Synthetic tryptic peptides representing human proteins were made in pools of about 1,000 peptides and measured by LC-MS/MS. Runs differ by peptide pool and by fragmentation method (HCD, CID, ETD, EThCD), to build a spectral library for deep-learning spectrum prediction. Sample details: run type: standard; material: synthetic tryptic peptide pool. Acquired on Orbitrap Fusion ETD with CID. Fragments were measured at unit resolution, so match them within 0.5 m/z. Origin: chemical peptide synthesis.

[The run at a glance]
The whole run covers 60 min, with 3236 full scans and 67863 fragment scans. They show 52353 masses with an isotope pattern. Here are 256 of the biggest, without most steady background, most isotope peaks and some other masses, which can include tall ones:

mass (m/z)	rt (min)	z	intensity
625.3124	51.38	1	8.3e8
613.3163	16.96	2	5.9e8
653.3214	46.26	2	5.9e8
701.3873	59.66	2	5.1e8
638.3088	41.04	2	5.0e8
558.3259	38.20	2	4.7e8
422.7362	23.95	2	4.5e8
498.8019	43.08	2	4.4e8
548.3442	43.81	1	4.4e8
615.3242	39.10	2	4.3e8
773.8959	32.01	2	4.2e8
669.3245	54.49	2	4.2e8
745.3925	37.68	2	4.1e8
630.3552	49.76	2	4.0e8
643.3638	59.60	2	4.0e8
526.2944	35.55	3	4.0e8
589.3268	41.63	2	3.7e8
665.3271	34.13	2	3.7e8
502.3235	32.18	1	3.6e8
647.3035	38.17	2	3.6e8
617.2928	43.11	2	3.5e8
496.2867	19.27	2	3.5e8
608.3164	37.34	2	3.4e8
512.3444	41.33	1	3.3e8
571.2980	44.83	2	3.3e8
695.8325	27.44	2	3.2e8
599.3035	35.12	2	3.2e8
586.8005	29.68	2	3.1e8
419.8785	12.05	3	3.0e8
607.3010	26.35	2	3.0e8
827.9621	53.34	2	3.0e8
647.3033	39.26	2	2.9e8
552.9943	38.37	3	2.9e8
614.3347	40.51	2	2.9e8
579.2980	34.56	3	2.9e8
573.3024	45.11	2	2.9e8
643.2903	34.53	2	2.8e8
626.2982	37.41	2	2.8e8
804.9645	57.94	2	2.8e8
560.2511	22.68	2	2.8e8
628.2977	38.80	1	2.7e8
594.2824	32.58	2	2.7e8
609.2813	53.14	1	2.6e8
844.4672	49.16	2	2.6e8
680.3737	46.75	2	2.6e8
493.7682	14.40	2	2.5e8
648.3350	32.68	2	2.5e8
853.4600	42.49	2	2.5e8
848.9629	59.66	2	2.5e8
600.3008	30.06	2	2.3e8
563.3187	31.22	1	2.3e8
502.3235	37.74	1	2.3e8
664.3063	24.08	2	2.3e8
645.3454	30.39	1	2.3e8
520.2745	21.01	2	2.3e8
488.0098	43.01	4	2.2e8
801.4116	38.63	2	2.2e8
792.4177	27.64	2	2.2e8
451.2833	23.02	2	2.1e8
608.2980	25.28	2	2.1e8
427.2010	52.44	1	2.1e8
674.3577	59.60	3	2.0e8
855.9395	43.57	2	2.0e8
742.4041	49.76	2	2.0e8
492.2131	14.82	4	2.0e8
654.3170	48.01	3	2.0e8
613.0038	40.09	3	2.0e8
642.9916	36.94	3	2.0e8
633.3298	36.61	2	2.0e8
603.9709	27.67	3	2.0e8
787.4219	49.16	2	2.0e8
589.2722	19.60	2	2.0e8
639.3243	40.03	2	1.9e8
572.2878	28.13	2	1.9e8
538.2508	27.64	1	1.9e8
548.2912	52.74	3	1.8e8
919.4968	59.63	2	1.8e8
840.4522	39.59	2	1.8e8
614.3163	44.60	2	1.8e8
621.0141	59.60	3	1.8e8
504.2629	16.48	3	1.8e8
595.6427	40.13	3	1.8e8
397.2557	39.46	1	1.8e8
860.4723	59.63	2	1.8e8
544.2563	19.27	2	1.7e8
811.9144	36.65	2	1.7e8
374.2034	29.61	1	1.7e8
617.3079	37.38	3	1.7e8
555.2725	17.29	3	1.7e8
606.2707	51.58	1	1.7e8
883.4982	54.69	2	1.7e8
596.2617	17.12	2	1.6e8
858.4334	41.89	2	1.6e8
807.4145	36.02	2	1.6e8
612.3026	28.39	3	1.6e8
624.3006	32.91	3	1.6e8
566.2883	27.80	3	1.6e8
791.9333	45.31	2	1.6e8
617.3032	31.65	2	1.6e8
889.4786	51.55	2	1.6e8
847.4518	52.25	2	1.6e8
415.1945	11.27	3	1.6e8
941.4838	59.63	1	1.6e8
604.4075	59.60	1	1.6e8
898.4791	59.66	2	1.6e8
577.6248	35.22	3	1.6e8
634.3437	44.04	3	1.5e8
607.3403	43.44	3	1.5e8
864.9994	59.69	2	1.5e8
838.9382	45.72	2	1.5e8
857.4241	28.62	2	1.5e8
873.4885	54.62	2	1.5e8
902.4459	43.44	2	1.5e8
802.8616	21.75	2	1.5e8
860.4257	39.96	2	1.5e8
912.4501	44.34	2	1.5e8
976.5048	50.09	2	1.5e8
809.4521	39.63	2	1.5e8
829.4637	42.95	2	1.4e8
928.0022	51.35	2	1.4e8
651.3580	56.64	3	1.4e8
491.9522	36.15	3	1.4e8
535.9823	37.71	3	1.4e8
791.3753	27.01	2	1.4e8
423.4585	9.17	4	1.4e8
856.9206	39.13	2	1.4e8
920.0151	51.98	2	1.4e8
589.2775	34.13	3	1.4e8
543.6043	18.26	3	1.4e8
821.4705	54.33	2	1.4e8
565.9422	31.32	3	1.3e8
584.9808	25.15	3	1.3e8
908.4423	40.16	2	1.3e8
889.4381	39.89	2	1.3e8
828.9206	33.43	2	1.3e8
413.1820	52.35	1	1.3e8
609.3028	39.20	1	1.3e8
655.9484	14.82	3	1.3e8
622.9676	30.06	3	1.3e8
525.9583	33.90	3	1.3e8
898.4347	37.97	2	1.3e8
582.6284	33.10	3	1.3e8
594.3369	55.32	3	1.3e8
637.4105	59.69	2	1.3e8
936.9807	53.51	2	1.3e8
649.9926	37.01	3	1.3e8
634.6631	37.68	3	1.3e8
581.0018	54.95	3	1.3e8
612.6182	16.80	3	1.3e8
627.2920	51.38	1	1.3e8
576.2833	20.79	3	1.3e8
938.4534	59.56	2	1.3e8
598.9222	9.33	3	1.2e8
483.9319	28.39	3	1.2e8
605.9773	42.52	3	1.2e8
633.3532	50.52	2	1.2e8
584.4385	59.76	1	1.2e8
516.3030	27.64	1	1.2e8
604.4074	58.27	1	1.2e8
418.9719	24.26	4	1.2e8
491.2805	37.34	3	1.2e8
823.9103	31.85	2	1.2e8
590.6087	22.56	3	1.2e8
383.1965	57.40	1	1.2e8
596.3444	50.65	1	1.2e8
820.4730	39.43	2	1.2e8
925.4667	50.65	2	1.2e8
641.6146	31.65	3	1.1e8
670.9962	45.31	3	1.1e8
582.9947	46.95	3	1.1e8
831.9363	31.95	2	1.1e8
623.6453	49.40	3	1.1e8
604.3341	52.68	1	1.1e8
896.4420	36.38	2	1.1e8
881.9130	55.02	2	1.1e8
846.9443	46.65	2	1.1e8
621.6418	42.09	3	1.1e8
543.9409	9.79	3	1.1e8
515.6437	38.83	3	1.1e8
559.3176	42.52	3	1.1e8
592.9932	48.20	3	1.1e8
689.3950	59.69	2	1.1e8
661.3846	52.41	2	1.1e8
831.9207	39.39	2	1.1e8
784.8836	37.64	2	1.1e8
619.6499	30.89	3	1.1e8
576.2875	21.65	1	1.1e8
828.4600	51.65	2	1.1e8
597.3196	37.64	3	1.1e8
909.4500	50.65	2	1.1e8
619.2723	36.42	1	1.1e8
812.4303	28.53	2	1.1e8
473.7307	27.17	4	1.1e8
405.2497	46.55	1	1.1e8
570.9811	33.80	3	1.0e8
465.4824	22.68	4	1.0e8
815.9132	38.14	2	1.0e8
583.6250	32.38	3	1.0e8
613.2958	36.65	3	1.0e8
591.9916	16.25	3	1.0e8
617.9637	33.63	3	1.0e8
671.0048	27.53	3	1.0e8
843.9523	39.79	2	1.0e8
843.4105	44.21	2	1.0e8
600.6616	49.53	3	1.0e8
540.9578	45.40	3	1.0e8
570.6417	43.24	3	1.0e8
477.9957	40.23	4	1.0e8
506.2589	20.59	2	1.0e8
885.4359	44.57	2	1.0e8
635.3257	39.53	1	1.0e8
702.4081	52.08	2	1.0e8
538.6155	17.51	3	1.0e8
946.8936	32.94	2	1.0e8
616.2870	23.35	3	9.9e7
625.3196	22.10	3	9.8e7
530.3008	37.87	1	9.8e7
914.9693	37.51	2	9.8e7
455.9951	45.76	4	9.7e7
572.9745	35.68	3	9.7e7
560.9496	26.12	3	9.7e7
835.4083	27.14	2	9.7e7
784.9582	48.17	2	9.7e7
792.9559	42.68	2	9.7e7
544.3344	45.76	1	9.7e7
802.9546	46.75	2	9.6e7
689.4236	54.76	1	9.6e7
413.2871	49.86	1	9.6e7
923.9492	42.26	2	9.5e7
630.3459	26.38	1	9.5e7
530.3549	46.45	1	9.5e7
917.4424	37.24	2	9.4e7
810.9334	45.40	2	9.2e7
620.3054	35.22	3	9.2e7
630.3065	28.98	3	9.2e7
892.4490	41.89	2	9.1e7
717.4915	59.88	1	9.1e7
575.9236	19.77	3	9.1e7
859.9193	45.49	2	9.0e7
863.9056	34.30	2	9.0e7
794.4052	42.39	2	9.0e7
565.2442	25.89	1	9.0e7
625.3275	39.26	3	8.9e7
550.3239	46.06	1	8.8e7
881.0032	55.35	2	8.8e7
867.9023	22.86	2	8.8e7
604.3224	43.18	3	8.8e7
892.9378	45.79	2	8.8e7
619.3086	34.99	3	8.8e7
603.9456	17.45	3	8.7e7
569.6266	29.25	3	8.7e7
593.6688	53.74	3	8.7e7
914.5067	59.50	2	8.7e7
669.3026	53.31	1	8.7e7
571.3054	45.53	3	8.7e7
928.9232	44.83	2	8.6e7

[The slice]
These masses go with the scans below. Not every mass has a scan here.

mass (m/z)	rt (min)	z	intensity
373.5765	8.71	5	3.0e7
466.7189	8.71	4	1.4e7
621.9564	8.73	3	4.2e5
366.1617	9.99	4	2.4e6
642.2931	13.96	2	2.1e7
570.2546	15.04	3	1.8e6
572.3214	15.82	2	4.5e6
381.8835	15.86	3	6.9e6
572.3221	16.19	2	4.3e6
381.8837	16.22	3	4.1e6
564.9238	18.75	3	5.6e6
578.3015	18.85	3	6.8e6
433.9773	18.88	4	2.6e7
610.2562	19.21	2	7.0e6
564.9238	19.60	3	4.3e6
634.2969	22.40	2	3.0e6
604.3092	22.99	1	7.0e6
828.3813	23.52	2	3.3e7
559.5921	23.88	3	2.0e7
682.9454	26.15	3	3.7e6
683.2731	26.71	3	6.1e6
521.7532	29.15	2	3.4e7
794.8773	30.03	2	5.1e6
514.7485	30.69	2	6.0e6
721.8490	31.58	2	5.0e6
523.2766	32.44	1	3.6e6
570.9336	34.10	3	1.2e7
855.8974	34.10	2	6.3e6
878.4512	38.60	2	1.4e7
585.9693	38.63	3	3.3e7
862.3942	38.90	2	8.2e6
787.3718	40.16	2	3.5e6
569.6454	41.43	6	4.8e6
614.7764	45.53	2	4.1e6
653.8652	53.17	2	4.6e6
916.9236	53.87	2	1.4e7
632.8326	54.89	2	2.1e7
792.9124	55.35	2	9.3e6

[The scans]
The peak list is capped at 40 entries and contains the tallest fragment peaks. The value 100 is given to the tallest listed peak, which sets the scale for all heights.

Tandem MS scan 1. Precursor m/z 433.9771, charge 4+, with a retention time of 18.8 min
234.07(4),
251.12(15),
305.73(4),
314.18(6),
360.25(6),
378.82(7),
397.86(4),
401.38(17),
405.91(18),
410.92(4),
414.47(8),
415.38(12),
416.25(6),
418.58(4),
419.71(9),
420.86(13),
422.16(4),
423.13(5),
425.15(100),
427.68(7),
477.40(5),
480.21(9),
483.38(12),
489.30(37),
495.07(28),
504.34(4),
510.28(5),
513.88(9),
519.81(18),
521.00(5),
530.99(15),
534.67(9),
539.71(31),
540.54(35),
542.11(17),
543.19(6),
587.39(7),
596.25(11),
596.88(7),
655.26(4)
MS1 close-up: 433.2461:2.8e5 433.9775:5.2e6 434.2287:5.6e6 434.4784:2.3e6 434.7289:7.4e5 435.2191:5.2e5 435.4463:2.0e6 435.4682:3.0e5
Matched peaks: 314.18 -> y3 +HTG, 425.15 -> y7++, 489.30 -> y8++ +E, 539.71 -> y9++ +T, 596.25 -> y10++ +L, 495.07 -> y12+++ +YQ, 251.12 -> b2 +LH, 414.47 -> b3 +Y, 519.81 -> b12+++, 530.99 -> y9-H2O++
Interpretation: LHYQLTEHQRIHTG
ID confidence: secure, 99%
Also possible: n/a

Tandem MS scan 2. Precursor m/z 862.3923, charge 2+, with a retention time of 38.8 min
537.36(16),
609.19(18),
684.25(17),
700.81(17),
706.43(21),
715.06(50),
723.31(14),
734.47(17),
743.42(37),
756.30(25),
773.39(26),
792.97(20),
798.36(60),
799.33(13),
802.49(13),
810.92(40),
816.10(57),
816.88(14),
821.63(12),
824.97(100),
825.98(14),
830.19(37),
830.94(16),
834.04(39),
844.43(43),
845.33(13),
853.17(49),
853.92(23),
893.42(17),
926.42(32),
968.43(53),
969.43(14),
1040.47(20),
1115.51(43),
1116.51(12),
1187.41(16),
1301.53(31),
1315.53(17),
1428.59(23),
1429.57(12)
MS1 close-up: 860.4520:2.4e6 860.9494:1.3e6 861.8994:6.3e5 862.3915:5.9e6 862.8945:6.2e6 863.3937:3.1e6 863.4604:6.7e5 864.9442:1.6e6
Matched peaks: 537.36 -> y5, 684.25 -> y6 +M[Oxidation], 798.36 -> y7 +N, 968.43 -> y9 +GL, 1115.51 -> y10 +F, 1301.53 -> y12 +GE, 609.19 -> b5, 756.30 -> b6 +F, 926.42 -> b8 +GL, 1040.47 -> b9 +N, 1187.41 -> b10 +M[Oxidation], 1315.53 -> b11 +K, 1428.59 -> b12 +L, 743.42 -> b13++ +G, 824.97 -> b14++ +Y, 893.42 -> y8-H2O, 715.06 -> b12++ or y13++, 853.17 -> parent-H2O++, 799.33 -> y7 isotope, 969.43 -> y9 isotope, 1116.51 -> y10 isotope
Interpretation: MYQGEFGLNM[Oxidation]KLGYG
ID confidence: secure, 99%
Also possible: n/a

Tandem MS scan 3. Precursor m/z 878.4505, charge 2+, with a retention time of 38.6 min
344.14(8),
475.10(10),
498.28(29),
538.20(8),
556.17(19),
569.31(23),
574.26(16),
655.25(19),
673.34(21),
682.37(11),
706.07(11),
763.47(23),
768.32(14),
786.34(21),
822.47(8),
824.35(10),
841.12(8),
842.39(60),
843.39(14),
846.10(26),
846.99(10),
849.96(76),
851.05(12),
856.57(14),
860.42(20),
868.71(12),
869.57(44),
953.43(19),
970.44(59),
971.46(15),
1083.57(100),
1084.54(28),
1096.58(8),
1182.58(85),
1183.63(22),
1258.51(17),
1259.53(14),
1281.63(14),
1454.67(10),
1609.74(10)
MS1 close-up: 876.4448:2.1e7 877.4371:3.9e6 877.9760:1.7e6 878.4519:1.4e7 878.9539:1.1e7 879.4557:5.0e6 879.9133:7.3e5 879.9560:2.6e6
Matched peaks: 498.28 -> y4, 569.31 -> y5 +A, 682.37 -> y6 +I, 842.39 -> y7 +C[Carbamidomethyl], 970.44 -> y8 +Q, 1083.57 -> y9 +L, 1182.58 -> y10 +V, 1281.63 -> y11 +V, 706.07 -> y12++ +E, 763.47 -> y13++ +D, 475.10 -> b4, 574.26 -> b5 +V, 673.34 -> b6 +V, 786.34 -> b7 +L, 538.20 -> b9++ +QC[Carbamidomethyl], 1258.51 -> b11 +IA, 1609.74 -> b14 +TIH, 824.35 -> y7-H2O, 953.43 -> y8-NH3, 556.17 -> b5-H2O, 655.25 -> b6-H2O, 768.32 -> b7-H2O, 1454.67 -> b13-H2O, 869.57 -> parent-H2O++, 843.39 -> y7 isotope, 971.46 -> y8 isotope, 1084.54 -> y9 isotope, 1183.63 -> y10 isotope, 1259.53 -> b11 isotope
Interpretation: TEDEVVLQC[Carbamidomethyl]IATIHK
ID confidence: secure, 99%
Also possible: n/a

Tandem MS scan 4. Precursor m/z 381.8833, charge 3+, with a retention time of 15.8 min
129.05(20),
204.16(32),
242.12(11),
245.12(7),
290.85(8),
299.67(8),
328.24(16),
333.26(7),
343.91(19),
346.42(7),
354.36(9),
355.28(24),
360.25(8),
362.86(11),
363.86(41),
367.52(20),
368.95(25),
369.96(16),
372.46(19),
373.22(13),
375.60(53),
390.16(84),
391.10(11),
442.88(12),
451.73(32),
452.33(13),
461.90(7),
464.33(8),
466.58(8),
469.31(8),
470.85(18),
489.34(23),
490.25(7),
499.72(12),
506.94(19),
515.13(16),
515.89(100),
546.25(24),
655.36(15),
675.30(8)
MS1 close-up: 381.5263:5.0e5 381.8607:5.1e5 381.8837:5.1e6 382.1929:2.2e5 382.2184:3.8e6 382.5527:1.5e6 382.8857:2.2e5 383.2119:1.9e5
Matched peaks: 204.16 -> y2 +GK, 333.26 -> y3 +E, 390.16 -> y4 +G, 489.34 -> y5 +V, 245.12 -> y5++, 546.25 -> y6 +G, 675.30 -> y7 +E, 451.73 -> y9++ +VQ, 515.89 -> y10++ +K, 242.12 -> b2 +IK, 469.31 -> b4 +VQ, 299.67 -> b5++ +E, 655.36 -> b6 +G, 328.24 -> b6++, 470.85 -> b9++ +VGE, 499.72 -> b10++ +G, 129.05 -> y1-H2O, 442.88 -> y9-H2O++, 506.94 -> y10-H2O++, 290.85 -> b5-H2O++, 461.90 -> b9-H2O++, 391.10 -> y4 isotope
Interpretation: IKVQEGVGEGK
ID confidence: secure, 99%
Also possible: n/a

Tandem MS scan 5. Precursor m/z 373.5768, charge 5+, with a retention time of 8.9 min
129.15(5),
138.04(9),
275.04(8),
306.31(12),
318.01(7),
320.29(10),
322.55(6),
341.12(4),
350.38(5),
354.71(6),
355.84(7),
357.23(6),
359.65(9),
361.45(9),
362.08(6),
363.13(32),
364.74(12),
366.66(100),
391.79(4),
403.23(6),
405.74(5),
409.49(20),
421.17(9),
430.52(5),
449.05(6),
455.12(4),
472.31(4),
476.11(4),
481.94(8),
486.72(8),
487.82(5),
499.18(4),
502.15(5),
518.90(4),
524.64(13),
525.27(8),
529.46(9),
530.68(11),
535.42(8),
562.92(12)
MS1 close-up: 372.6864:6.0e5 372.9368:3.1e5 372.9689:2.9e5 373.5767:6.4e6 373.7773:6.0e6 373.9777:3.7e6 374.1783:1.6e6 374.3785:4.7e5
Matched peaks: 421.17 -> y3 +C[Carbamidomethyl]NK, 562.92 -> y9++, 409.49 -> y10+++ +T, 530.68 -> y13+++ +NIH, 275.04 -> b2 +HH, 138.04 -> b2++, 502.15 -> b4 +NI, 320.29 -> b5++ +H, 481.94 -> b12+++
Interpretation: HHNIHTGEKPYEC[Carbamidomethyl]NK
ID confidence: secure, 99%
Also possible: n/a

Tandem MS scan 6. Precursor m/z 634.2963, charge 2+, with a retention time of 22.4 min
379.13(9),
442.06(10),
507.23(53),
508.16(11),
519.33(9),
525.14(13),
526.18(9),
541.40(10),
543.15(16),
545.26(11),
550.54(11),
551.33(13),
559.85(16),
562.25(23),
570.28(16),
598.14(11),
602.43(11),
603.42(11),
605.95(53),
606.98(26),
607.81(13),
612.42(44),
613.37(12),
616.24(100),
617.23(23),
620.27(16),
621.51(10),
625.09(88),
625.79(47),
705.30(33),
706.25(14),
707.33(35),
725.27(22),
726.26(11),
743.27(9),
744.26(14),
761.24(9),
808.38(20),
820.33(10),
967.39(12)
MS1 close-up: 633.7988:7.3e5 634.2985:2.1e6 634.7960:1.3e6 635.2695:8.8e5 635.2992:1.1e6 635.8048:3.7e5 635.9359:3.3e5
Matched peaks: 379.13 -> y3 +TQM, 507.23 -> y4 +K, 620.27 -> y5 +I, 707.33 -> y6 +S, 808.38 -> y7 +T, 761.24 -> b7, 442.06 -> b4-H2O, 543.15 -> b5-H2O, 743.27 -> b7-H2O, 744.26 -> b7-NH3, 625.09 -> parent-H2O++, 508.16 -> y4 isotope
Interpretation: EDNTTSIKTQM
ID confidence: secure, 99%
Also possible: n/a

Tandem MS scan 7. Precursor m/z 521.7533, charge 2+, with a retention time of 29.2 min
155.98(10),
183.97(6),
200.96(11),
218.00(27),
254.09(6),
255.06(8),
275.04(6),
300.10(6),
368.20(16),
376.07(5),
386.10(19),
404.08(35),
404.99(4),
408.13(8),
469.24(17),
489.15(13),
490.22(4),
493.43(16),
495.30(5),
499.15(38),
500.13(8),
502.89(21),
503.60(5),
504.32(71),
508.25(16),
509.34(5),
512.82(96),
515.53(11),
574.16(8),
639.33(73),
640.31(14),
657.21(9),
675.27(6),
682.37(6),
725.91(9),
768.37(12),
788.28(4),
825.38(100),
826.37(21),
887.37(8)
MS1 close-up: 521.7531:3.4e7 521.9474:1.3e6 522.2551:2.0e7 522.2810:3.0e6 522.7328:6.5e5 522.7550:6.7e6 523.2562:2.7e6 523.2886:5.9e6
Matched peaks: 155.98 -> y1 +H, 255.06 -> y2 +V, 368.20 -> y3 +L, 469.24 -> y4 +T, 639.33 -> y6 +IG, 768.37 -> y7 +E, 825.38 -> y8 +G, 493.43 -> y9++ +C[Carbamidomethyl], 218.00 -> b2 +GC[Carbamidomethyl], 275.04 -> b3 +G, 404.08 -> b4 +E, 574.16 -> b6 +IG, 675.27 -> b7 +T, 788.28 -> b8 +L, 887.37 -> b9 +V, 508.25 -> y5-H2O, 200.96 -> b2-NH3, 386.10 -> b4-H2O, 499.15 -> b5-H2O, 657.21 -> b7-H2O, 376.07 -> a4, 489.15 -> a5, 512.82 -> parent-H2O++, 404.99 -> b4 isotope, 500.13 -> b5-H2O isotope, 509.34 -> y5-H2O isotope, 640.31 -> y6 isotope, 826.37 -> y8 isotope
Interpretation: GC[Carbamidomethyl]GEIGTLVH
ID confidence: secure, 99%
Also possible: n/a

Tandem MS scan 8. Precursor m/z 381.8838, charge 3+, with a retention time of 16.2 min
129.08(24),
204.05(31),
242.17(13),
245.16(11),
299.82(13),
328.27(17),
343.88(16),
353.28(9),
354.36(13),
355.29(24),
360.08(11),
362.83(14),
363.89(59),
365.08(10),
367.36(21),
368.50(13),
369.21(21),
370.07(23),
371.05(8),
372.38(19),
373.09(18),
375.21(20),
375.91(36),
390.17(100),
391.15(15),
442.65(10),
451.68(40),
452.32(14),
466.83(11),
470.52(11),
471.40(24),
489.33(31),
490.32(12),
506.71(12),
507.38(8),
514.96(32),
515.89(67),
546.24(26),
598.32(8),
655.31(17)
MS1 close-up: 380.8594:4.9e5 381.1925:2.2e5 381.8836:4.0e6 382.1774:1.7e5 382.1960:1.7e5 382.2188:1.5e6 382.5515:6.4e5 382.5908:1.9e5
The same precursor as scan 4 and at about the same time. The peaks in common include scan 4's b6++, y2, y4, y5, y5++, y6, y9++ and y10++.
Matched peaks: 204.05 -> y2 +GK, 390.17 -> y4 +GE, 489.33 -> y5 +V, 245.16 -> y5++, 546.24 -> y6 +G, 451.68 -> y9++ +VQE, 515.89 -> y10++ +K, 242.17 -> b2 +IK, 598.32 -> b5 +VQE, 299.82 -> b5++, 655.31 -> b6 +G, 328.27 -> b6++, 129.08 -> y1-H2O, 373.09 -> y4-NH3, 375.91 -> parent-H2O+++, 391.15 -> y4 isotope, 490.32 -> y5 isotope
Interpretation: IKVQEGVGEGK
ID confidence: secure, 99%
Also possible: n/a

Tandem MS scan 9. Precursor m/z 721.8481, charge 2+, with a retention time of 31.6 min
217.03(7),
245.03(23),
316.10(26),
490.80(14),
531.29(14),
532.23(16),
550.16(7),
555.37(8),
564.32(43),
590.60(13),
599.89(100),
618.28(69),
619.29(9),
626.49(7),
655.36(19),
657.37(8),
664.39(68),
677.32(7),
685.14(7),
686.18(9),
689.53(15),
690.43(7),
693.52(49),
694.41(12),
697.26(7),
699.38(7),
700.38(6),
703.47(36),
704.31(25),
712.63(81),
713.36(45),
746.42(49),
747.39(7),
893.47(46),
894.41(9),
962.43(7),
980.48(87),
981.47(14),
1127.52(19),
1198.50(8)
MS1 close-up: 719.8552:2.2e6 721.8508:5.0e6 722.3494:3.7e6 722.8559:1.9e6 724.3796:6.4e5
Matched peaks: 531.29 -> y4, 618.28 -> y5 +S, 746.42 -> y6 +K, 893.47 -> y7 +F, 980.48 -> y8 +S, 490.80 -> y8++, 1127.52 -> y9 +F, 564.32 -> y9++, 1198.50 -> y10 +A, 599.89 -> y10++, 664.39 -> y11++ +E, 245.03 -> b2 +DE, 316.10 -> b3 +A, 550.16 -> b5 +FS, 697.26 -> b6 +F, 962.43 -> y8-H2O, 555.37 -> y9-H2O++, 655.36 -> y11-H2O++, 532.23 -> b5-H2O, 217.03 -> a2, 712.63 -> parent-H2O++, 619.29 -> y5 isotope, 747.39 -> y6 isotope, 981.47 -> y8 isotope
Interpretation: DEAFSFKSNLER
ID confidence: secure, 99%
Also possible: n/a

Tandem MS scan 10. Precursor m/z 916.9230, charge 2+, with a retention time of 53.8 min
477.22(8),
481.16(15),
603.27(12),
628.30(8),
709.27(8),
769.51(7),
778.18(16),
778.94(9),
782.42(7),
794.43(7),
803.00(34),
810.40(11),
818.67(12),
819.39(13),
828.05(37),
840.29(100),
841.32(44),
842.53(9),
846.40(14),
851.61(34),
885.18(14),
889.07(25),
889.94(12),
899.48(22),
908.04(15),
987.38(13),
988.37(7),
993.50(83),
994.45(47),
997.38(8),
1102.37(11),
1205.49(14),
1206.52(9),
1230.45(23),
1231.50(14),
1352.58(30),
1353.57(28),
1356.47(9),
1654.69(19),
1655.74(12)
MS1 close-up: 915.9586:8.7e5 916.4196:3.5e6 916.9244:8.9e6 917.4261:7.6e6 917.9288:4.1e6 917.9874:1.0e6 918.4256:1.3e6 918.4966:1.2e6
Matched peaks: 481.16 -> y4, 628.30 -> y5 +F, 840.29 -> y7 +PD, 987.38 -> y8 +F, 1102.37 -> y9 +D, 1230.45 -> y10 +K, 803.00 -> y13++ +FNL, 603.27 -> b5, 846.40 -> b7 +KD, 993.50 -> b8 +F, 1205.49 -> b10 +PD, 1352.58 -> b11 +F, 851.61 -> b14++ +SM[Oxidation]D, 908.04 -> parent-H2O++, 841.32 -> y7 isotope, 988.37 -> y8 isotope, 994.45 -> b8 isotope, 1206.52 -> b10 isotope, 1231.50 -> y10 isotope, 1353.57 -> b11 isotope
Interpretation: VEFNLKDFPDFSM[Oxidation]DL
ID confidence: secure, 99%
Also possible: n/a

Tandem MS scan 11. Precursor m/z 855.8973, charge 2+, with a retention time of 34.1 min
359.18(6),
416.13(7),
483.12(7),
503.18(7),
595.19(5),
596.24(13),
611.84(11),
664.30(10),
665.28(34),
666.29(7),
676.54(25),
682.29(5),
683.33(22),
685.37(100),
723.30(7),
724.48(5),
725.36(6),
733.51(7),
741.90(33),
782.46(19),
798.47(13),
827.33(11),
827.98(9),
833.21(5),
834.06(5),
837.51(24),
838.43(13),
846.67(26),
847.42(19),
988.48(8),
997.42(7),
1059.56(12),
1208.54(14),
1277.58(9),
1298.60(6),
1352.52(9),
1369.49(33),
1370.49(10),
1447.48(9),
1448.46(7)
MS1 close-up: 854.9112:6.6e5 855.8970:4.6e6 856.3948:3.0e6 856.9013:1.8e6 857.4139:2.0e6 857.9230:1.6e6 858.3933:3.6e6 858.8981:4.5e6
Matched peaks: 359.18 -> y3 +PNE, 416.13 -> y4 +G, 503.18 -> y5 +S, 666.29 -> y6 +Y, 723.30 -> y7 +G, 997.42 -> y9 +HH, 1369.49 -> y12 +PFQ, 685.37 -> y12++, 741.90 -> y13++ +L, 798.47 -> y14++ +I, 988.48 -> b8, 1208.54 -> b10 +GY, 725.36 -> b13++ +SGP, 782.46 -> b14++ +N, 1277.58 -> b11-H2O, 1352.52 -> b12 or y12-NH3, 846.67 -> parent-H2O++, 1370.49 -> y12 isotope
Interpretation: DILPFQHHGYSGPNE
ID confidence: secure, 99%
Also possible: n/a

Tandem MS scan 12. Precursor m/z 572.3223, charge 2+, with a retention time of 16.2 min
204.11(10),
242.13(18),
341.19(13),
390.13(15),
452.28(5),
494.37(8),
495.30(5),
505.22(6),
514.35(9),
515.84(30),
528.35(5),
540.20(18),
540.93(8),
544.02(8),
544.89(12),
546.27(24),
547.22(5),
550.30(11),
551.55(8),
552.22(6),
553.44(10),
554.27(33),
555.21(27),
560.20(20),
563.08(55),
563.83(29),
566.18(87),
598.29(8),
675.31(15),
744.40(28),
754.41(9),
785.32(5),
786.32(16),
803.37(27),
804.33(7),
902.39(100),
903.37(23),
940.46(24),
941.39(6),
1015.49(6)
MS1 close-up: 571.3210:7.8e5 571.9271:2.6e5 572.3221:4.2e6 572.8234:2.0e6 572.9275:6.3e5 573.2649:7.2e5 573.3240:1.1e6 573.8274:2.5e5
The same neutral mass as scan 8, in a different charge state and at about the same time. The peaks in common include scan 8's b2, b5, y2, y4, y6 and y10++.
Matched peaks: 204.11 -> y2 +GK, 390.13 -> y4 +GE, 546.27 -> y6 +GV, 675.31 -> y7 +E, 803.37 -> y8 +Q, 902.39 -> y9 +V, 515.84 -> y10++ +K, 242.13 -> b2 +IK, 341.19 -> b3 +V, 598.29 -> b5 +QE, 754.41 -> b7 +GV, 940.46 -> b9 +GE, 528.35 -> y6-H2O, 785.32 -> y8-H2O, 786.32 -> y8-NH3, 452.28 -> b4-NH3, 563.08 -> parent-H2O++, 547.22 -> y6 isotope, 804.33 -> y8 isotope, 903.37 -> y9 isotope, 941.39 -> b9 isotope
Interpretation: IKVQEGVGEGK
ID confidence: secure, 99%
Also possible: n/a

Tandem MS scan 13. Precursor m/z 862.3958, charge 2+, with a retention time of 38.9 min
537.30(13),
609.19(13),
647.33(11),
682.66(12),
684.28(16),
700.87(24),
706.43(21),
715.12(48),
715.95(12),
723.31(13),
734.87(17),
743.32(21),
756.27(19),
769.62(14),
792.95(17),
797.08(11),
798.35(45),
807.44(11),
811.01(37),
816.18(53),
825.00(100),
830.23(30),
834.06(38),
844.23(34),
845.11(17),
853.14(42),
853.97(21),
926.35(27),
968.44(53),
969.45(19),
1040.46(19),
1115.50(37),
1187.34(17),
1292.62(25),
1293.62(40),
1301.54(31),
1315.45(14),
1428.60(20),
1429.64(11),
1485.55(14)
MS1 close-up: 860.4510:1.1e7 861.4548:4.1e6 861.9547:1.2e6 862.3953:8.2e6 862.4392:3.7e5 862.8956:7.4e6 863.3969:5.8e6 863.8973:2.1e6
Same precursor as scan 2 and at about the same time. The peaks in common include that scan's b13++, b14++, y5, y6, y7, y9, y10 and y12.
Matched peaks: 537.30 -> y5, 684.28 -> y6 +M[Oxidation], 798.35 -> y7 +N, 968.44 -> y9 +GL, 1115.50 -> y10 +F, 1301.54 -> y12 +GE, 1429.64 -> y13 +Q, 797.08 -> y14++ +Y, 609.19 -> b5, 756.27 -> b6 +F, 926.35 -> b8 +GL, 1040.46 -> b9 +N, 1187.34 -> b10 +M[Oxidation], 1315.45 -> b11 +K, 1428.60 -> b12 +L, 1485.55 -> b13 +G, 743.32 -> b13++, 825.00 -> b14++ +Y, 715.12 -> y13++ or b12++, 853.14 -> parent-H2O++, 969.45 -> y9 isotope
Interpretation: MYQGEFGLNM[Oxidation]KLGYG
ID confidence: secure, 99%
Also possible: n/a

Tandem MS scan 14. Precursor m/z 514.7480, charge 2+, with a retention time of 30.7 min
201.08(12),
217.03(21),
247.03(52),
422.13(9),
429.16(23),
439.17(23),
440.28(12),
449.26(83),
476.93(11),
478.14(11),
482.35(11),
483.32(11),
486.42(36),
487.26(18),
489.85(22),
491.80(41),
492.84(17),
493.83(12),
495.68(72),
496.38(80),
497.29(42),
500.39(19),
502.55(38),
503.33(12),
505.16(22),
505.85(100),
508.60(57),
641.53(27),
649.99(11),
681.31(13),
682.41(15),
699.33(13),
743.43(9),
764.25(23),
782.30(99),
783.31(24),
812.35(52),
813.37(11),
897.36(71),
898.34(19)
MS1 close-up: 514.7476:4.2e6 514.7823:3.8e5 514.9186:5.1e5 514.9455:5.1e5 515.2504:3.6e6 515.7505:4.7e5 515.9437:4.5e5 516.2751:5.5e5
Matched peaks: 247.03 -> y2 +DL, 699.33 -> y6, 812.35 -> y7 +L, 217.03 -> b2 +SE, 782.30 -> b7, 897.36 -> b8 +D, 449.26 -> b8++, 681.31 -> y6-H2O, 764.25 -> b7-H2O, 505.85 -> parent-H2O++, 783.31 -> b7 isotope, 813.37 -> y7 isotope, 898.34 -> b8 isotope
Interpretation: SELEHSVDL
ID confidence: secure, 99%
Also possible: n/a

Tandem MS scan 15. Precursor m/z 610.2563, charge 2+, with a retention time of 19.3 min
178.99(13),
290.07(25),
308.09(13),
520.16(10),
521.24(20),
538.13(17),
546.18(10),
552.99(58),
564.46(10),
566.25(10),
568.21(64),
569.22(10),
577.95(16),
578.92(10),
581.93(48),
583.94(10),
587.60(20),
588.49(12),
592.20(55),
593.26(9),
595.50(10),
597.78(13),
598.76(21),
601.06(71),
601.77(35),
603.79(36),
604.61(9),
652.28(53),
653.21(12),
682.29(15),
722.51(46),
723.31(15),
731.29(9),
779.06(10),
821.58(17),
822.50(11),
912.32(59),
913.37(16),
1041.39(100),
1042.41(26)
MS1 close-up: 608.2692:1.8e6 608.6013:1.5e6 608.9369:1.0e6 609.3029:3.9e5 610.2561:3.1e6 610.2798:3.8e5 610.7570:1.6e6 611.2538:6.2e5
Matched peaks: 178.99 -> y1 +C[Carbamidomethyl], 308.09 -> y2 +E, 568.21 -> y4 +PY, 682.29 -> y5 +N, 538.13 -> b5, 652.28 -> b6 +N, 912.32 -> b8 +PY, 1041.39 -> b9 +E, 290.07 -> y2-H2O, 520.16 -> b5-H2O, 731.29 -> b7-H2O, 521.24 -> b9++ or b5-NH3, 601.06 -> parent-H2O++, 569.22 -> y4 isotope, 653.21 -> b6 isotope, 913.37 -> b8 isotope, 1042.41 -> b9 isotope
Interpretation: IHTGENPYEC[Carbamidomethyl]
ID confidence: probable, 90%
Also possible: n/a

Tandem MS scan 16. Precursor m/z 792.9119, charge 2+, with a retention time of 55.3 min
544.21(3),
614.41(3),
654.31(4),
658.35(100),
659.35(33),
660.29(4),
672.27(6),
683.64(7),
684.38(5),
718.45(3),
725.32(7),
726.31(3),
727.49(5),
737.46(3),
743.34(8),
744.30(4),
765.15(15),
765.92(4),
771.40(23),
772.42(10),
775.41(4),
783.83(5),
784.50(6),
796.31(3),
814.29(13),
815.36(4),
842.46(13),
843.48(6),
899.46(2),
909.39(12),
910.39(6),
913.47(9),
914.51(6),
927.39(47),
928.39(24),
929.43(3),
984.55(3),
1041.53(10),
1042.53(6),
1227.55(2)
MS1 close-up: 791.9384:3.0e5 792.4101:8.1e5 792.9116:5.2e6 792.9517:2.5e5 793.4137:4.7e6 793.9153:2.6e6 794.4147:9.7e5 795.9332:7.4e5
Matched peaks: 658.35 -> y5, 771.40 -> y6 +L, 842.46 -> y7 +A, 913.47 -> y8 +A, 984.55 -> y9 +A, 1041.53 -> y10 +G, 1227.55 -> y11 +W, 614.41 -> y11++, 672.27 -> b6, 743.34 -> b7 +A, 814.29 -> b8 +A, 927.39 -> b9 +L, 654.31 -> b6-H2O, 725.32 -> b7-H2O, 796.31 -> b8-H2O, 909.39 -> b9-H2O, 899.46 -> a9, 783.83 -> parent-H2O++, 659.35 -> y5 isotope, 726.31 -> b7-H2O isotope, 744.30 -> b7 isotope, 772.42 -> y6 isotope, 815.36 -> b8 isotope, 843.48 -> y7 isotope, 910.39 -> b9-H2O isotope, 914.51 -> y8 isotope, 928.39 -> b9 isotope, 1042.53 -> y10 isotope
Interpretation: EDLWGAAALPWRSL
ID confidence: secure, 99%
Also possible: n/a

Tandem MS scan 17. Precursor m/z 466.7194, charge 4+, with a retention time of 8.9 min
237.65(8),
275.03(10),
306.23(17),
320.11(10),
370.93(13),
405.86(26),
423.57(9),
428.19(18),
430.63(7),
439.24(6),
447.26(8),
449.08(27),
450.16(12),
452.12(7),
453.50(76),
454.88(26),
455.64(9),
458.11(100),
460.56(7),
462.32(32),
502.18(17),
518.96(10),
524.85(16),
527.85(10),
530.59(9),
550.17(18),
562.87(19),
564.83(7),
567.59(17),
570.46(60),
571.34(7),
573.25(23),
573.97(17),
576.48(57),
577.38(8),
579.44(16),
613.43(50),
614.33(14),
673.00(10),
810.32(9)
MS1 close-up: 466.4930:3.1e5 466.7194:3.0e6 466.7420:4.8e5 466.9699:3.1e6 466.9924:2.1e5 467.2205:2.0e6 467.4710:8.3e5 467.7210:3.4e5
Same neutral mass as scan 5, at another charge and at about the same time. The peaks in common include scan 5's b2, b4, b5++ and y9++.
Matched peaks: 550.17 -> y4, 810.32 -> y6 +PY, 405.86 -> y6++, 562.87 -> y9++ +GEK, 613.43 -> y10++ +T, 275.03 -> b2 +HH, 502.18 -> b4 +NI, 320.11 -> b5++ +H, 370.93 -> b6++ +T, 527.85 -> b9++ +GEK, 518.96 -> b9-H2O++, 454.88 -> b8-H2O++ or y11+++, 576.48 -> b10++ or y14+++, 462.32 -> parent-H2O++++
Interpretation: HHNIHTGEKPYEC[Carbamidomethyl]NK
ID confidence: secure, 99%
Also possible: n/a

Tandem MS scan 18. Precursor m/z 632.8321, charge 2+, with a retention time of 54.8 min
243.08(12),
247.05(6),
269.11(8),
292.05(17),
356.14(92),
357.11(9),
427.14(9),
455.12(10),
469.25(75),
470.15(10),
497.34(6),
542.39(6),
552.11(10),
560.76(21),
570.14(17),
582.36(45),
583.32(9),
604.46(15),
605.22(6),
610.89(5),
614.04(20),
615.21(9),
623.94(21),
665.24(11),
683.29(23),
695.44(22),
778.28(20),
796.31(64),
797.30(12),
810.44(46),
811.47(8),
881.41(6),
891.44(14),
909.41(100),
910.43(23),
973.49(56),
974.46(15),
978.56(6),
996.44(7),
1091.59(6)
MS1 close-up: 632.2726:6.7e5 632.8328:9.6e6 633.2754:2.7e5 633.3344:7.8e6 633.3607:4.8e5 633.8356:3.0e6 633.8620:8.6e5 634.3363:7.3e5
Matched peaks: 269.11 -> y2 +IH, 356.14 -> y3 +S, 469.25 -> y4 +I, 582.36 -> y5 +L, 695.44 -> y6 +L, 810.44 -> y7 +D, 973.49 -> y8 +Y, 560.76 -> y9++ +F, 292.05 -> b3 +SGF, 455.12 -> b4 +Y, 570.14 -> b5 +D, 683.29 -> b6 +L, 796.31 -> b7 +L, 909.41 -> b8 +I, 996.44 -> b9 +S, 552.11 -> b5-H2O, 665.24 -> b6-H2O, 778.28 -> b7-H2O, 891.44 -> b8-H2O, 978.56 -> b9-H2O, 1091.59 -> b10-H2O, 427.14 -> a4, 881.41 -> a8, 623.94 -> parent-H2O++, 357.11 -> y3 isotope, 470.15 -> y4 isotope, 583.32 -> y5 isotope, 797.30 -> b7 isotope, 811.47 -> y7 isotope, 910.43 -> b8 isotope, 974.46 -> y8 isotope
Interpretation: SGFYDLLISIH
ID confidence: secure, 99%
Also possible: n/a

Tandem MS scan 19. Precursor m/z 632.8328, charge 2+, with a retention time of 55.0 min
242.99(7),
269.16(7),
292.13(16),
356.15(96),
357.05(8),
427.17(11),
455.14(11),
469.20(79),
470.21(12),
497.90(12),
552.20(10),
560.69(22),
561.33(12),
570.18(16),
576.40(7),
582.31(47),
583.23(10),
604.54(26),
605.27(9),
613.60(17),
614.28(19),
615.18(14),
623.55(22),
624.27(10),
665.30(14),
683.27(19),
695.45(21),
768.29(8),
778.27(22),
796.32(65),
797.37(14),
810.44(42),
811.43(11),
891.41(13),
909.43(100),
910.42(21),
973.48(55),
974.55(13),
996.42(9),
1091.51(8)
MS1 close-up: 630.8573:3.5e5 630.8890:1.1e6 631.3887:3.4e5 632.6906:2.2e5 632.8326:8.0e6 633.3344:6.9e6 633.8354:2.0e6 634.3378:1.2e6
The same precursor as scan 18 and at about the same time. Recurring here: scan 18's y2, y3, y4, y5, y6, y7, y8 and y9++.
Matched peaks: 269.16 -> y2 +IH, 356.15 -> y3 +S, 469.20 -> y4 +I, 582.31 -> y5 +L, 695.45 -> y6 +L, 810.44 -> y7 +D, 973.48 -> y8 +Y, 560.69 -> y9++ +F, 292.13 -> b3 +SGF, 455.14 -> b4 +Y, 570.18 -> b5 +D, 683.27 -> b6 +L, 796.32 -> b7 +L, 909.43 -> b8 +I, 996.42 -> b9 +S, 552.20 -> b5-H2O, 665.30 -> b6-H2O, 778.27 -> b7-H2O, 891.41 -> b8-H2O, 1091.51 -> b10-H2O, 427.17 -> a4, 768.29 -> a7, 357.05 -> y3 isotope, 470.21 -> y4 isotope, 583.23 -> y5 isotope, 797.37 -> b7 isotope, 811.43 -> y7 isotope, 910.42 -> b8 isotope, 974.55 -> y8 isotope
Interpretation: SGFYDLLISIH
ID confidence: secure, 99%
Also possible: n/a

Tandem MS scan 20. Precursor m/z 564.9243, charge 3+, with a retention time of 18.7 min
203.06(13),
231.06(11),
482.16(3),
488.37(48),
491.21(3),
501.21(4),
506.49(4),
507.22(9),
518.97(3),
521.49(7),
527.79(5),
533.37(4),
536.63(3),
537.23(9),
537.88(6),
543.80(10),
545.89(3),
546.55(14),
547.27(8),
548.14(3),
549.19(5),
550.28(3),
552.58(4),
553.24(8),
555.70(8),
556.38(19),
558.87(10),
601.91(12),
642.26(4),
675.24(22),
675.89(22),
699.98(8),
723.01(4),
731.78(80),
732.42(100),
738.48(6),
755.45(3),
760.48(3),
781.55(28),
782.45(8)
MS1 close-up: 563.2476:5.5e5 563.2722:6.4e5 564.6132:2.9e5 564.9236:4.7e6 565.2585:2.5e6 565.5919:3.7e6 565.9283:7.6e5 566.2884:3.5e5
Matched peaks: 642.26 -> y6, 537.23 -> y11++, 601.91 -> y12++ +E, 675.24 -> y13++ +M[Oxidation], 731.78 -> y14++ +I, 488.37 -> y14+++, 781.55 -> y15++ +V, 231.06 -> b2 +MV, 491.21 -> b4 +IM[Oxidation], 738.48 -> b14++, 203.06 -> a2, 558.87 -> parent-H2O+++
Interpretation: MVIM[Oxidation]ESGESAASHEAK
ID confidence: probable, 90%
Also possible: n/a

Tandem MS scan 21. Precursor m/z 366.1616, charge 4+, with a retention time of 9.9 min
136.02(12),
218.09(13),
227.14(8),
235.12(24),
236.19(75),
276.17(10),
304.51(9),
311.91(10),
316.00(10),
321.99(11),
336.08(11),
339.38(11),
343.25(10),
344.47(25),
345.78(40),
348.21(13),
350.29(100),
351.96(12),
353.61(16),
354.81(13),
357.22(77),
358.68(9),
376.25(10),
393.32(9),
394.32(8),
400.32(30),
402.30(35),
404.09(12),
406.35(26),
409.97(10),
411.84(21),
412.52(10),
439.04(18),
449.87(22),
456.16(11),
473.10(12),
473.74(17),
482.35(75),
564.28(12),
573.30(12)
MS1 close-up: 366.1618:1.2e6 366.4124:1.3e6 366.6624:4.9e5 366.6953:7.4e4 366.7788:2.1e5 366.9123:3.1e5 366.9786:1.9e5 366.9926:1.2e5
Matched peaks: 218.09 -> y2 +AK, 404.09 -> y4 +SV, 402.30 -> y7++ +DHM[Oxidation], 482.35 -> y8++ +C[Carbamidomethyl], 235.12 -> b2 +PH, 336.08 -> b3 +T, 456.16 -> b7++, 573.30 -> b9++ +M[Oxidation]S, 136.02 -> imm. Y
Interpretation: PHTYC[Carbamidomethyl]DHM[Oxidation]SVAK
ID confidence: secure, 99%
Also possible: n/a

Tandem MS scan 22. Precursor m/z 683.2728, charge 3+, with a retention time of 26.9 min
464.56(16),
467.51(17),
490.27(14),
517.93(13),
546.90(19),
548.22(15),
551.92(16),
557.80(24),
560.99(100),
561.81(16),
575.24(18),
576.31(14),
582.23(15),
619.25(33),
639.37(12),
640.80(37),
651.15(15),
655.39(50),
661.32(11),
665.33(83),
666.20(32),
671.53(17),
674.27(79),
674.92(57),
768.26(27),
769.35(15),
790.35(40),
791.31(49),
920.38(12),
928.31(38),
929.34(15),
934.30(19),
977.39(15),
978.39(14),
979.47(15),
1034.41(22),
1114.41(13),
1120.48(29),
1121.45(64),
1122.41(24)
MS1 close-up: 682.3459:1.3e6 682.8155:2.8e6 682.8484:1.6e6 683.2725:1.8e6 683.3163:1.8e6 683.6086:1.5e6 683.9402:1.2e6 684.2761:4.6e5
Matched peaks: 768.26 -> y6, 928.31 -> y7 +C[Carbamidomethyl], 1114.41 -> y8 +W, 557.80 -> y8++, 934.30 -> b8, 1120.48 -> b9 +W, 560.99 -> b9++, 640.80 -> b10++ +C[Carbamidomethyl], 791.31 -> b13++ +N[Deamidated]GE, 551.92 -> b9-H2O++, 769.35 -> y6 isotope, 929.34 -> y7 isotope
Interpretation: SC[Carbamidomethyl]REAAC[Carbamidomethyl]VWC[Carbamidomethyl]N[Deamidated]GEEYR
ID confidence: probable, 85%
Also possible: n/a

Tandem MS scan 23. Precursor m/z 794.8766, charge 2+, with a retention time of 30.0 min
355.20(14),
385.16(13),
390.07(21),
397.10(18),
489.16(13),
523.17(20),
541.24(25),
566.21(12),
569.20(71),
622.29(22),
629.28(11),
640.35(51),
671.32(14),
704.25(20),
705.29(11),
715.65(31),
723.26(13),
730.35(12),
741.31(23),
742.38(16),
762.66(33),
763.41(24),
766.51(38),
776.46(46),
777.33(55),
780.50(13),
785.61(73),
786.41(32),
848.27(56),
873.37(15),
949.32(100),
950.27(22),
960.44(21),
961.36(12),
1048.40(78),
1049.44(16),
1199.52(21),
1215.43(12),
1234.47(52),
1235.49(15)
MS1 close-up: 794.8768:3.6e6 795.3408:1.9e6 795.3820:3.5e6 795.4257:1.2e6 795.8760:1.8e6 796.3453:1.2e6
Matched peaks: 390.07 -> y3 +HM[Oxidation]S, 489.16 -> y4 +V, 704.25 -> y6 +SQ, 848.27 -> y8 +GS, 949.32 -> y9 +T, 1048.40 -> y10 +V, 1234.47 -> y11 +W, 715.65 -> y13++ +PV, 355.20 -> b4, 541.24 -> b5 +W, 640.35 -> b6 +V, 741.31 -> b7 +T, 1199.52 -> b12, 523.17 -> b5-H2O, 622.29 -> b6-H2O, 723.26 -> b7-H2O, 785.61 -> parent-H2O++, 705.29 -> y6 isotope, 950.27 -> y9 isotope, 1049.44 -> y10 isotope, 1235.49 -> y11 isotope
Interpretation: TGPVWVTGSSQVHM[Oxidation]S
ID confidence: secure, 99%
Also possible: n/a

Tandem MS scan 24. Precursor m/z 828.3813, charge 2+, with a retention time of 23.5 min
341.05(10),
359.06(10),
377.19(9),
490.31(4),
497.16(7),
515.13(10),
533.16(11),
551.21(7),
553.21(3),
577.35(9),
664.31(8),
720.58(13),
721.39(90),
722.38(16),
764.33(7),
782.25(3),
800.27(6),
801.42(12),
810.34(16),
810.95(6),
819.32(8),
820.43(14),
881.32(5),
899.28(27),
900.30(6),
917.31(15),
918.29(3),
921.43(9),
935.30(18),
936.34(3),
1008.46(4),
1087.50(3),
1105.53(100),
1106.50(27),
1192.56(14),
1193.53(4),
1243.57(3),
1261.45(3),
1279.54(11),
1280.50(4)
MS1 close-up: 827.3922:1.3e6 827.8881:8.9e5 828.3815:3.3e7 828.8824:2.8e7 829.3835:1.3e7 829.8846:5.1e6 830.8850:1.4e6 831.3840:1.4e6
Matched peaks: 490.31 -> y4, 577.35 -> y5 +S, 664.31 -> y6 +S, 721.39 -> y7 +G, 820.43 -> y8 +V, 921.43 -> y9 +T, 1008.46 -> y10 +S, 1105.53 -> y11 +P, 553.21 -> y11++, 1192.56 -> y12 +S, 720.58 -> y14++ +C[Carbamidomethyl]S, 764.33 -> y15++ +S, 551.21 -> b5, 935.30 -> b9, 1087.50 -> y11-H2O, 359.06 -> b3-H2O, 533.16 -> b5-H2O, 917.31 -> b9-H2O, 1261.45 -> b13-H2O, 377.19 -> y3 or b3, 1279.54 -> b13 or y13, 722.38 -> y7 isotope, 918.29 -> b9-H2O isotope, 936.34 -> b9 isotope, 1106.50 -> y11 isotope, 1193.53 -> y12 isotope
Interpretation: ESC[Carbamidomethyl]SSPSTVGSSLTTR
ID confidence: secure, 99%
Also possible: n/a

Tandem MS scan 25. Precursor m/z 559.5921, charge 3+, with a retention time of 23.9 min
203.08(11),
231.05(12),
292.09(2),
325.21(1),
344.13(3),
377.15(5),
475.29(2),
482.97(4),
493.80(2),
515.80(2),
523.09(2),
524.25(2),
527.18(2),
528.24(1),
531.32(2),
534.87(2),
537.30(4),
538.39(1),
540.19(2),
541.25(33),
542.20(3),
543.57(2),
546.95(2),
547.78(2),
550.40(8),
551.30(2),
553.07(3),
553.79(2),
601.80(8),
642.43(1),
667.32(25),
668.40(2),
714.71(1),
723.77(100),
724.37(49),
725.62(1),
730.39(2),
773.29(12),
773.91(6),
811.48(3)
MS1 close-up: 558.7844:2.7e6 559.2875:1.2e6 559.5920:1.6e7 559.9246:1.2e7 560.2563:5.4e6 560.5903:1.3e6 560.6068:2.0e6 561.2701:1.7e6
Against scan 20, the neutral mass is about 16.00 Da lighter. The peaks in common include that scan's b2, y11++ and y12++. Moved by the same mass, divided by the ion's charge: that scan's y13++ to 667.32, y14++ to 723.77, y15++ to 773.29.
Matched peaks: 493.80 -> y10++, 537.30 -> y11++ +S, 601.80 -> y12++ +E, 667.32 -> y13++ +M, 723.77 -> y14++ +I, 773.29 -> y15++ +V, 231.05 -> b2 +MV, 344.13 -> b3 +I, 203.08 -> a2
Interpretation: MVIMESGESAASHEAK
ID confidence: secure, 99%
Also possible: n/a

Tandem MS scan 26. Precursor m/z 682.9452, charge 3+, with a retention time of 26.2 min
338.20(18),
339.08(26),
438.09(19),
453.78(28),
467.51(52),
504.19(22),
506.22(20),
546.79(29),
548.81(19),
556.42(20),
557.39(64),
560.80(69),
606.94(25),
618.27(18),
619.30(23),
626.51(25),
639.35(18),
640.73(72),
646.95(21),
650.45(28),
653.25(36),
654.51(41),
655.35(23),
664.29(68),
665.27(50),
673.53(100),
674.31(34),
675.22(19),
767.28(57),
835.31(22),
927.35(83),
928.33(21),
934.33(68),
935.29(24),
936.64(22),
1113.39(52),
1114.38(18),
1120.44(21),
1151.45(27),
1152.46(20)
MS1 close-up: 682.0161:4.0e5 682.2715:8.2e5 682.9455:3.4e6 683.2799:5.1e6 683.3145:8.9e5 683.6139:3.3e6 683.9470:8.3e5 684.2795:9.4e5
Compared with scan 22, the neutral mass is about 0.98 Da lighter. The peaks in common include that scan's b8, b9, b9++, b10++ and y8++.
Matched peaks: 653.25 -> y5, 767.28 -> y6 +N, 927.35 -> y7 +C[Carbamidomethyl], 1113.39 -> y8 +W, 557.39 -> y8++, 606.94 -> y9++ +V, 835.31 -> b7, 934.33 -> b8 +V, 467.51 -> b8++, 1120.44 -> b9 +W, 560.80 -> b9++, 640.73 -> b10++ +C[Carbamidomethyl], 936.64 -> b15++, 338.20 -> y2 or b6++, 928.33 -> y7 isotope, 935.29 -> b8 isotope, 1114.38 -> y8 isotope
Interpretation: SC[Carbamidomethyl]REAAC[Carbamidomethyl]VWC[Carbamidomethyl]NGEEYR
ID confidence: secure, 99%
Also possible: n/a

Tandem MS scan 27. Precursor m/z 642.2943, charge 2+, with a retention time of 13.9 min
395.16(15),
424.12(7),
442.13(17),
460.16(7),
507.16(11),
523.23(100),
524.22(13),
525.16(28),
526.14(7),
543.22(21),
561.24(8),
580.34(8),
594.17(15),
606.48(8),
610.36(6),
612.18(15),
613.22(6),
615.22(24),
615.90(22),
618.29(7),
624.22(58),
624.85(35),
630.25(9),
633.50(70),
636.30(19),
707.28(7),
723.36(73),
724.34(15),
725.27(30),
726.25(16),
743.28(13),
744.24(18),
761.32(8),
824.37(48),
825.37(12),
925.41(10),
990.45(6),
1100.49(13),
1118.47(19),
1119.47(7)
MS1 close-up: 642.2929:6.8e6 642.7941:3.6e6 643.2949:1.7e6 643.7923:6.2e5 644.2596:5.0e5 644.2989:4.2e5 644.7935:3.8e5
Relative to scan 6, this peptide measures about 16.00 Da heavier. Recurring here: that scan's b7. Shifted by that mass: that scan's y3 to 395.16, y4 to 523.23, y5 to 636.30, y6 to 723.36, y7 to 824.37.
Matched peaks: 395.16 -> y3 +TQM[Oxidation], 523.23 -> y4 +K, 636.30 -> y5 +I, 723.36 -> y6 +S, 824.37 -> y7 +T, 925.41 -> y8 +T, 460.16 -> b4, 561.24 -> b5 +T, 761.32 -> b7 +SI, 990.45 -> b9 +KT, 1118.47 -> b10 +Q, 618.29 -> y5-H2O, 442.13 -> b4-H2O, 543.22 -> b5-H2O, 630.25 -> b6-H2O, 743.28 -> b7-H2O, 744.24 -> b7-NH3, 1100.49 -> b10-H2O, 633.50 -> parent-H2O++, 524.22 -> y4 isotope, 724.34 -> y6 isotope, 825.37 -> y7 isotope, 1119.47 -> b10 isotope
Interpretation: EDNTTSIKTQM[Oxidation]
ID confidence: secure, 99%
Also possible: n/a

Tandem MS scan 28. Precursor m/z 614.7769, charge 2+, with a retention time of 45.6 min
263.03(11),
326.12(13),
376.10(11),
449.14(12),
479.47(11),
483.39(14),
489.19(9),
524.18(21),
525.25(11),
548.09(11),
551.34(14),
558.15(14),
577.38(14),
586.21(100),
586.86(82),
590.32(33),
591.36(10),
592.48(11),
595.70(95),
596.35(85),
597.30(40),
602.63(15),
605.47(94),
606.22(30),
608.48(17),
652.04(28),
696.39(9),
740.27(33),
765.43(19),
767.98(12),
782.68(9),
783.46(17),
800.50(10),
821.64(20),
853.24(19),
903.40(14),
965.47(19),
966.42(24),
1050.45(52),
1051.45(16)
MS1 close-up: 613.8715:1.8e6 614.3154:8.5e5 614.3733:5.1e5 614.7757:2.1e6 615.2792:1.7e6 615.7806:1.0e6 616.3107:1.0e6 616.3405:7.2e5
Matched peaks: 326.12 -> y2 +FC[Carbamidomethyl], 740.27 -> y5 +NHY, 853.24 -> y6 +I, 966.42 -> y7 +L, 263.03 -> b2 +FD, 376.10 -> b3 +L, 903.40 -> b7, 1050.45 -> b8 +F, 586.21 -> b5-NH3, 489.19 -> y3 or b4, 605.47 -> parent-H2O++, 1051.45 -> b8 isotope
Interpretation: FDLINHYFC[Carbamidomethyl]
ID confidence: secure, 99%
Also possible: n/a

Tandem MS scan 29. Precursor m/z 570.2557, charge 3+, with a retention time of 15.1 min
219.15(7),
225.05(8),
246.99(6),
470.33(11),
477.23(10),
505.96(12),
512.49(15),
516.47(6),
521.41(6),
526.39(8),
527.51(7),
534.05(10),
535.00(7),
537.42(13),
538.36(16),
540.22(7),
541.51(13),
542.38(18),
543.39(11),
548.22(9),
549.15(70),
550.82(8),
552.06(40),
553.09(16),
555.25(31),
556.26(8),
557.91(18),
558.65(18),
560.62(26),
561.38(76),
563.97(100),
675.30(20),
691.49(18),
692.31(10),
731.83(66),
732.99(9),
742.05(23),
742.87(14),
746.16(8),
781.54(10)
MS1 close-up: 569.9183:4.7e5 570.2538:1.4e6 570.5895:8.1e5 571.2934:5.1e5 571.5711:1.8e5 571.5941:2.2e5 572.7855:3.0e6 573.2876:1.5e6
Compared with scan 20, the neutral mass is about 15.99 Da heavier. Shared peaks include scan 20's y11++, y13++, y14++ and y15++. Shifted by that mass, divided by the ion's charge: that scan's b2 to 246.99, b14++ to 746.16.
Matched peaks: 537.42 -> y11++, 675.30 -> y13++ +M[Oxidation]E, 731.83 -> y14++ +I, 781.54 -> y15++ +V, 521.41 -> y15+++, 246.99 -> b2 +M[Oxidation]V, 746.16 -> b14++, 219.15 -> a2
Interpretation: M[Oxidation]VIM[Oxidation]ESGESAASHEAK
ID confidence: probable, 90%
Also possible: n/a

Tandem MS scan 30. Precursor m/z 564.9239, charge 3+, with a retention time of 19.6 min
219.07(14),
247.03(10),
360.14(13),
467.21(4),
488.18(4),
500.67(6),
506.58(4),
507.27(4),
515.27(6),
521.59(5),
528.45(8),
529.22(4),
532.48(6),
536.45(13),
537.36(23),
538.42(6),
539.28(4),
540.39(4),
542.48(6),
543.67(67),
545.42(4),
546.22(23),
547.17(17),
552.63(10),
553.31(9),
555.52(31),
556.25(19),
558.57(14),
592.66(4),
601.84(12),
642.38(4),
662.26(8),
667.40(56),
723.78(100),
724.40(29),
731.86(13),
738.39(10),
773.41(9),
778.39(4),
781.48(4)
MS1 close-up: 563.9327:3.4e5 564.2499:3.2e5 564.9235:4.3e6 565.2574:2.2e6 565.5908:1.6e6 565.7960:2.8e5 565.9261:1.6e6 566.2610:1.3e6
Same precursor as scan 20. A modification may sit on another residue here, which would move the fragments between the two sites. Recurring here: that scan's b14++, y6, y11++ and y12++.
Matched peaks: 642.38 -> y6, 537.36 -> y11++, 601.84 -> y12++ +E, 667.40 -> y13++ +M, 723.78 -> y14++ +I, 773.41 -> y15++ +V, 247.03 -> b2 +M[Oxidation]V, 360.14 -> b3 +I, 738.39 -> b14++, 467.21 -> y4-NH3, 528.45 -> y11-H2O++, 219.07 -> a2
Interpretation: M[Oxidation]VIMESGESAASHEAK
ID confidence: probable, 90%
Also possible: n/a

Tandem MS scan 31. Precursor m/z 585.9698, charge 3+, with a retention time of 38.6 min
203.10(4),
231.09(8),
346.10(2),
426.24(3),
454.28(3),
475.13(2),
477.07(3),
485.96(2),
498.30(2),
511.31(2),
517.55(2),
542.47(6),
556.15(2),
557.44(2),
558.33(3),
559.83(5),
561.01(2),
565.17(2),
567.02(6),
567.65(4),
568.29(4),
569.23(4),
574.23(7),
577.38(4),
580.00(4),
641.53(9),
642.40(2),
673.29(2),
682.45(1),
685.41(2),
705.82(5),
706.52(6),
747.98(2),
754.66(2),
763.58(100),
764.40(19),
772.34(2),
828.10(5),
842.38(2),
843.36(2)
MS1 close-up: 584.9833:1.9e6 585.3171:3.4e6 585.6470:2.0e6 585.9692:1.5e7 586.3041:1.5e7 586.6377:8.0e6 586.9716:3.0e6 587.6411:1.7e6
The same neutral mass as scan 3, in a different charge state and at about the same time. Shared peaks include that scan's b5, y4, y7, y12++ and y13++.
Matched peaks: 498.30 -> y4, 842.38 -> y7 +C[Carbamidomethyl]IA, 542.47 -> y9++ +LQ, 641.53 -> y11++ +VV, 705.82 -> y12++ +E, 763.58 -> y13++ +D, 828.10 -> y14++ +E, 231.09 -> b2 +TE, 574.23 -> b5 +DEV, 203.10 -> a2, 843.36 -> y7 isotope
Interpretation: TEDEVVLQC[Carbamidomethyl]IATIHK
ID confidence: secure, 99%
Also possible: n/a

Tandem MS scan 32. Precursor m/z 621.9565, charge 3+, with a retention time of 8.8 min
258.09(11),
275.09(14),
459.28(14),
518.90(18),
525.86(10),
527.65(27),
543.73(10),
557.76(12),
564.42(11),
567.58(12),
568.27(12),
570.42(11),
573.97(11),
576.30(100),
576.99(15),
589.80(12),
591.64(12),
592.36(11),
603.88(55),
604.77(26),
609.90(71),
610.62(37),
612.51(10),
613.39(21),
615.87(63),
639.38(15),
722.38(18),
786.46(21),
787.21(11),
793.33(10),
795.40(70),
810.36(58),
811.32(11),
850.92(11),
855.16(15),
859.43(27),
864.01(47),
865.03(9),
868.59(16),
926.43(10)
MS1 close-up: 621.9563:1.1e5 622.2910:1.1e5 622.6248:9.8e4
The same neutral mass as scan 17, at another charge and at about the same time. The peaks in common include scan 17's b2, b9++, y6 and y10++.
Matched peaks: 810.36 -> y6, 613.39 -> y10++, 795.40 -> y13++ +NIH, 864.01 -> y14++ +H, 275.09 -> b2 +HH, 639.38 -> b5 +NIH, 926.43 -> b8 +TGE, 527.65 -> b9++ +K, 576.30 -> b10++ +P, 859.43 -> b14++, 518.90 -> b9-H2O++, 722.38 -> b12++ or b6-H2O, 793.33 -> y6-NH3 or b13-H2O++, 615.87 -> parent-H2O+++, 811.32 -> y6 isotope
Interpretation: HHNIHTGEKPYEC[Carbamidomethyl]NK
ID confidence: secure, 99%
Also possible: n/a

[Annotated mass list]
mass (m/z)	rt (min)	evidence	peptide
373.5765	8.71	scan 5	HHNIHTGEKPYEC[Carbamidomethyl]NK
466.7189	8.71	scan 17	HHNIHTGEKPYEC[Carbamidomethyl]NK
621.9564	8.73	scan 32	HHNIHTGEKPYEC[Carbamidomethyl]NK
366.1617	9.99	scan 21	PHTYC[Carbamidomethyl]DHM[Oxidation]SVAK
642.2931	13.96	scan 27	EDNTTSIKTQM[Oxidation]
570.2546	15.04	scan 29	M[Oxidation]VIM[Oxidation]ESGESAASHEAK
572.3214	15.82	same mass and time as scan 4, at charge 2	IKVQEGVGEGK
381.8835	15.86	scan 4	IKVQEGVGEGK
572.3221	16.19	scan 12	IKVQEGVGEGK
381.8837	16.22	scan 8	IKVQEGVGEGK
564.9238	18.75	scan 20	MVIM[Oxidation]ESGESAASHEAK
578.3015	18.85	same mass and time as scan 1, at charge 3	LHYQLTEHQRIHTG
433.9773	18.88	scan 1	LHYQLTEHQRIHTG
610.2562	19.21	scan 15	IHTGENPYEC[Carbamidomethyl]
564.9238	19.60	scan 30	M[Oxidation]VIMESGESAASHEAK
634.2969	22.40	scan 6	EDNTTSIKTQM
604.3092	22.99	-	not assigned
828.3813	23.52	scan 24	ESC[Carbamidomethyl]SSPSTVGSSLTTR
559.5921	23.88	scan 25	MVIMESGESAASHEAK
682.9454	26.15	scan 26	SC[Carbamidomethyl]REAAC[Carbamidomethyl]VWC[Carbamidomethyl]NGEEYR
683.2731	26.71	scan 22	SC[Carbamidomethyl]REAAC[Carbamidomethyl]VWC[Carbamidomethyl]N[Deamidated]GEEYR
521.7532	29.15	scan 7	GC[Carbamidomethyl]GEIGTLVH
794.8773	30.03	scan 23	TGPVWVTGSSQVHM[Oxidation]S
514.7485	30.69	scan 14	SELEHSVDL
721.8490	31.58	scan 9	DEAFSFKSNLER
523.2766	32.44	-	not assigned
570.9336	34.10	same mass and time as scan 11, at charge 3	DILPFQHHGYSGPNE
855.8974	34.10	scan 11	DILPFQHHGYSGPNE
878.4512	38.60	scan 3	TEDEVVLQC[Carbamidomethyl]IATIHK
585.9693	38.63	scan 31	TEDEVVLQC[Carbamidomethyl]IATIHK
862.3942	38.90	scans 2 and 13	MYQGEFGLNM[Oxidation]KLGYG
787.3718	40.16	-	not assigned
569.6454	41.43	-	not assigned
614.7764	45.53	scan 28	FDLINHYFC[Carbamidomethyl]
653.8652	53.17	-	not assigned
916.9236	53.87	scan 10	VEFNLKDFPDFSM[Oxidation]DL
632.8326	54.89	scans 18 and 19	SGFYDLLISIH
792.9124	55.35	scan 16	EDLWGAAALPWRSL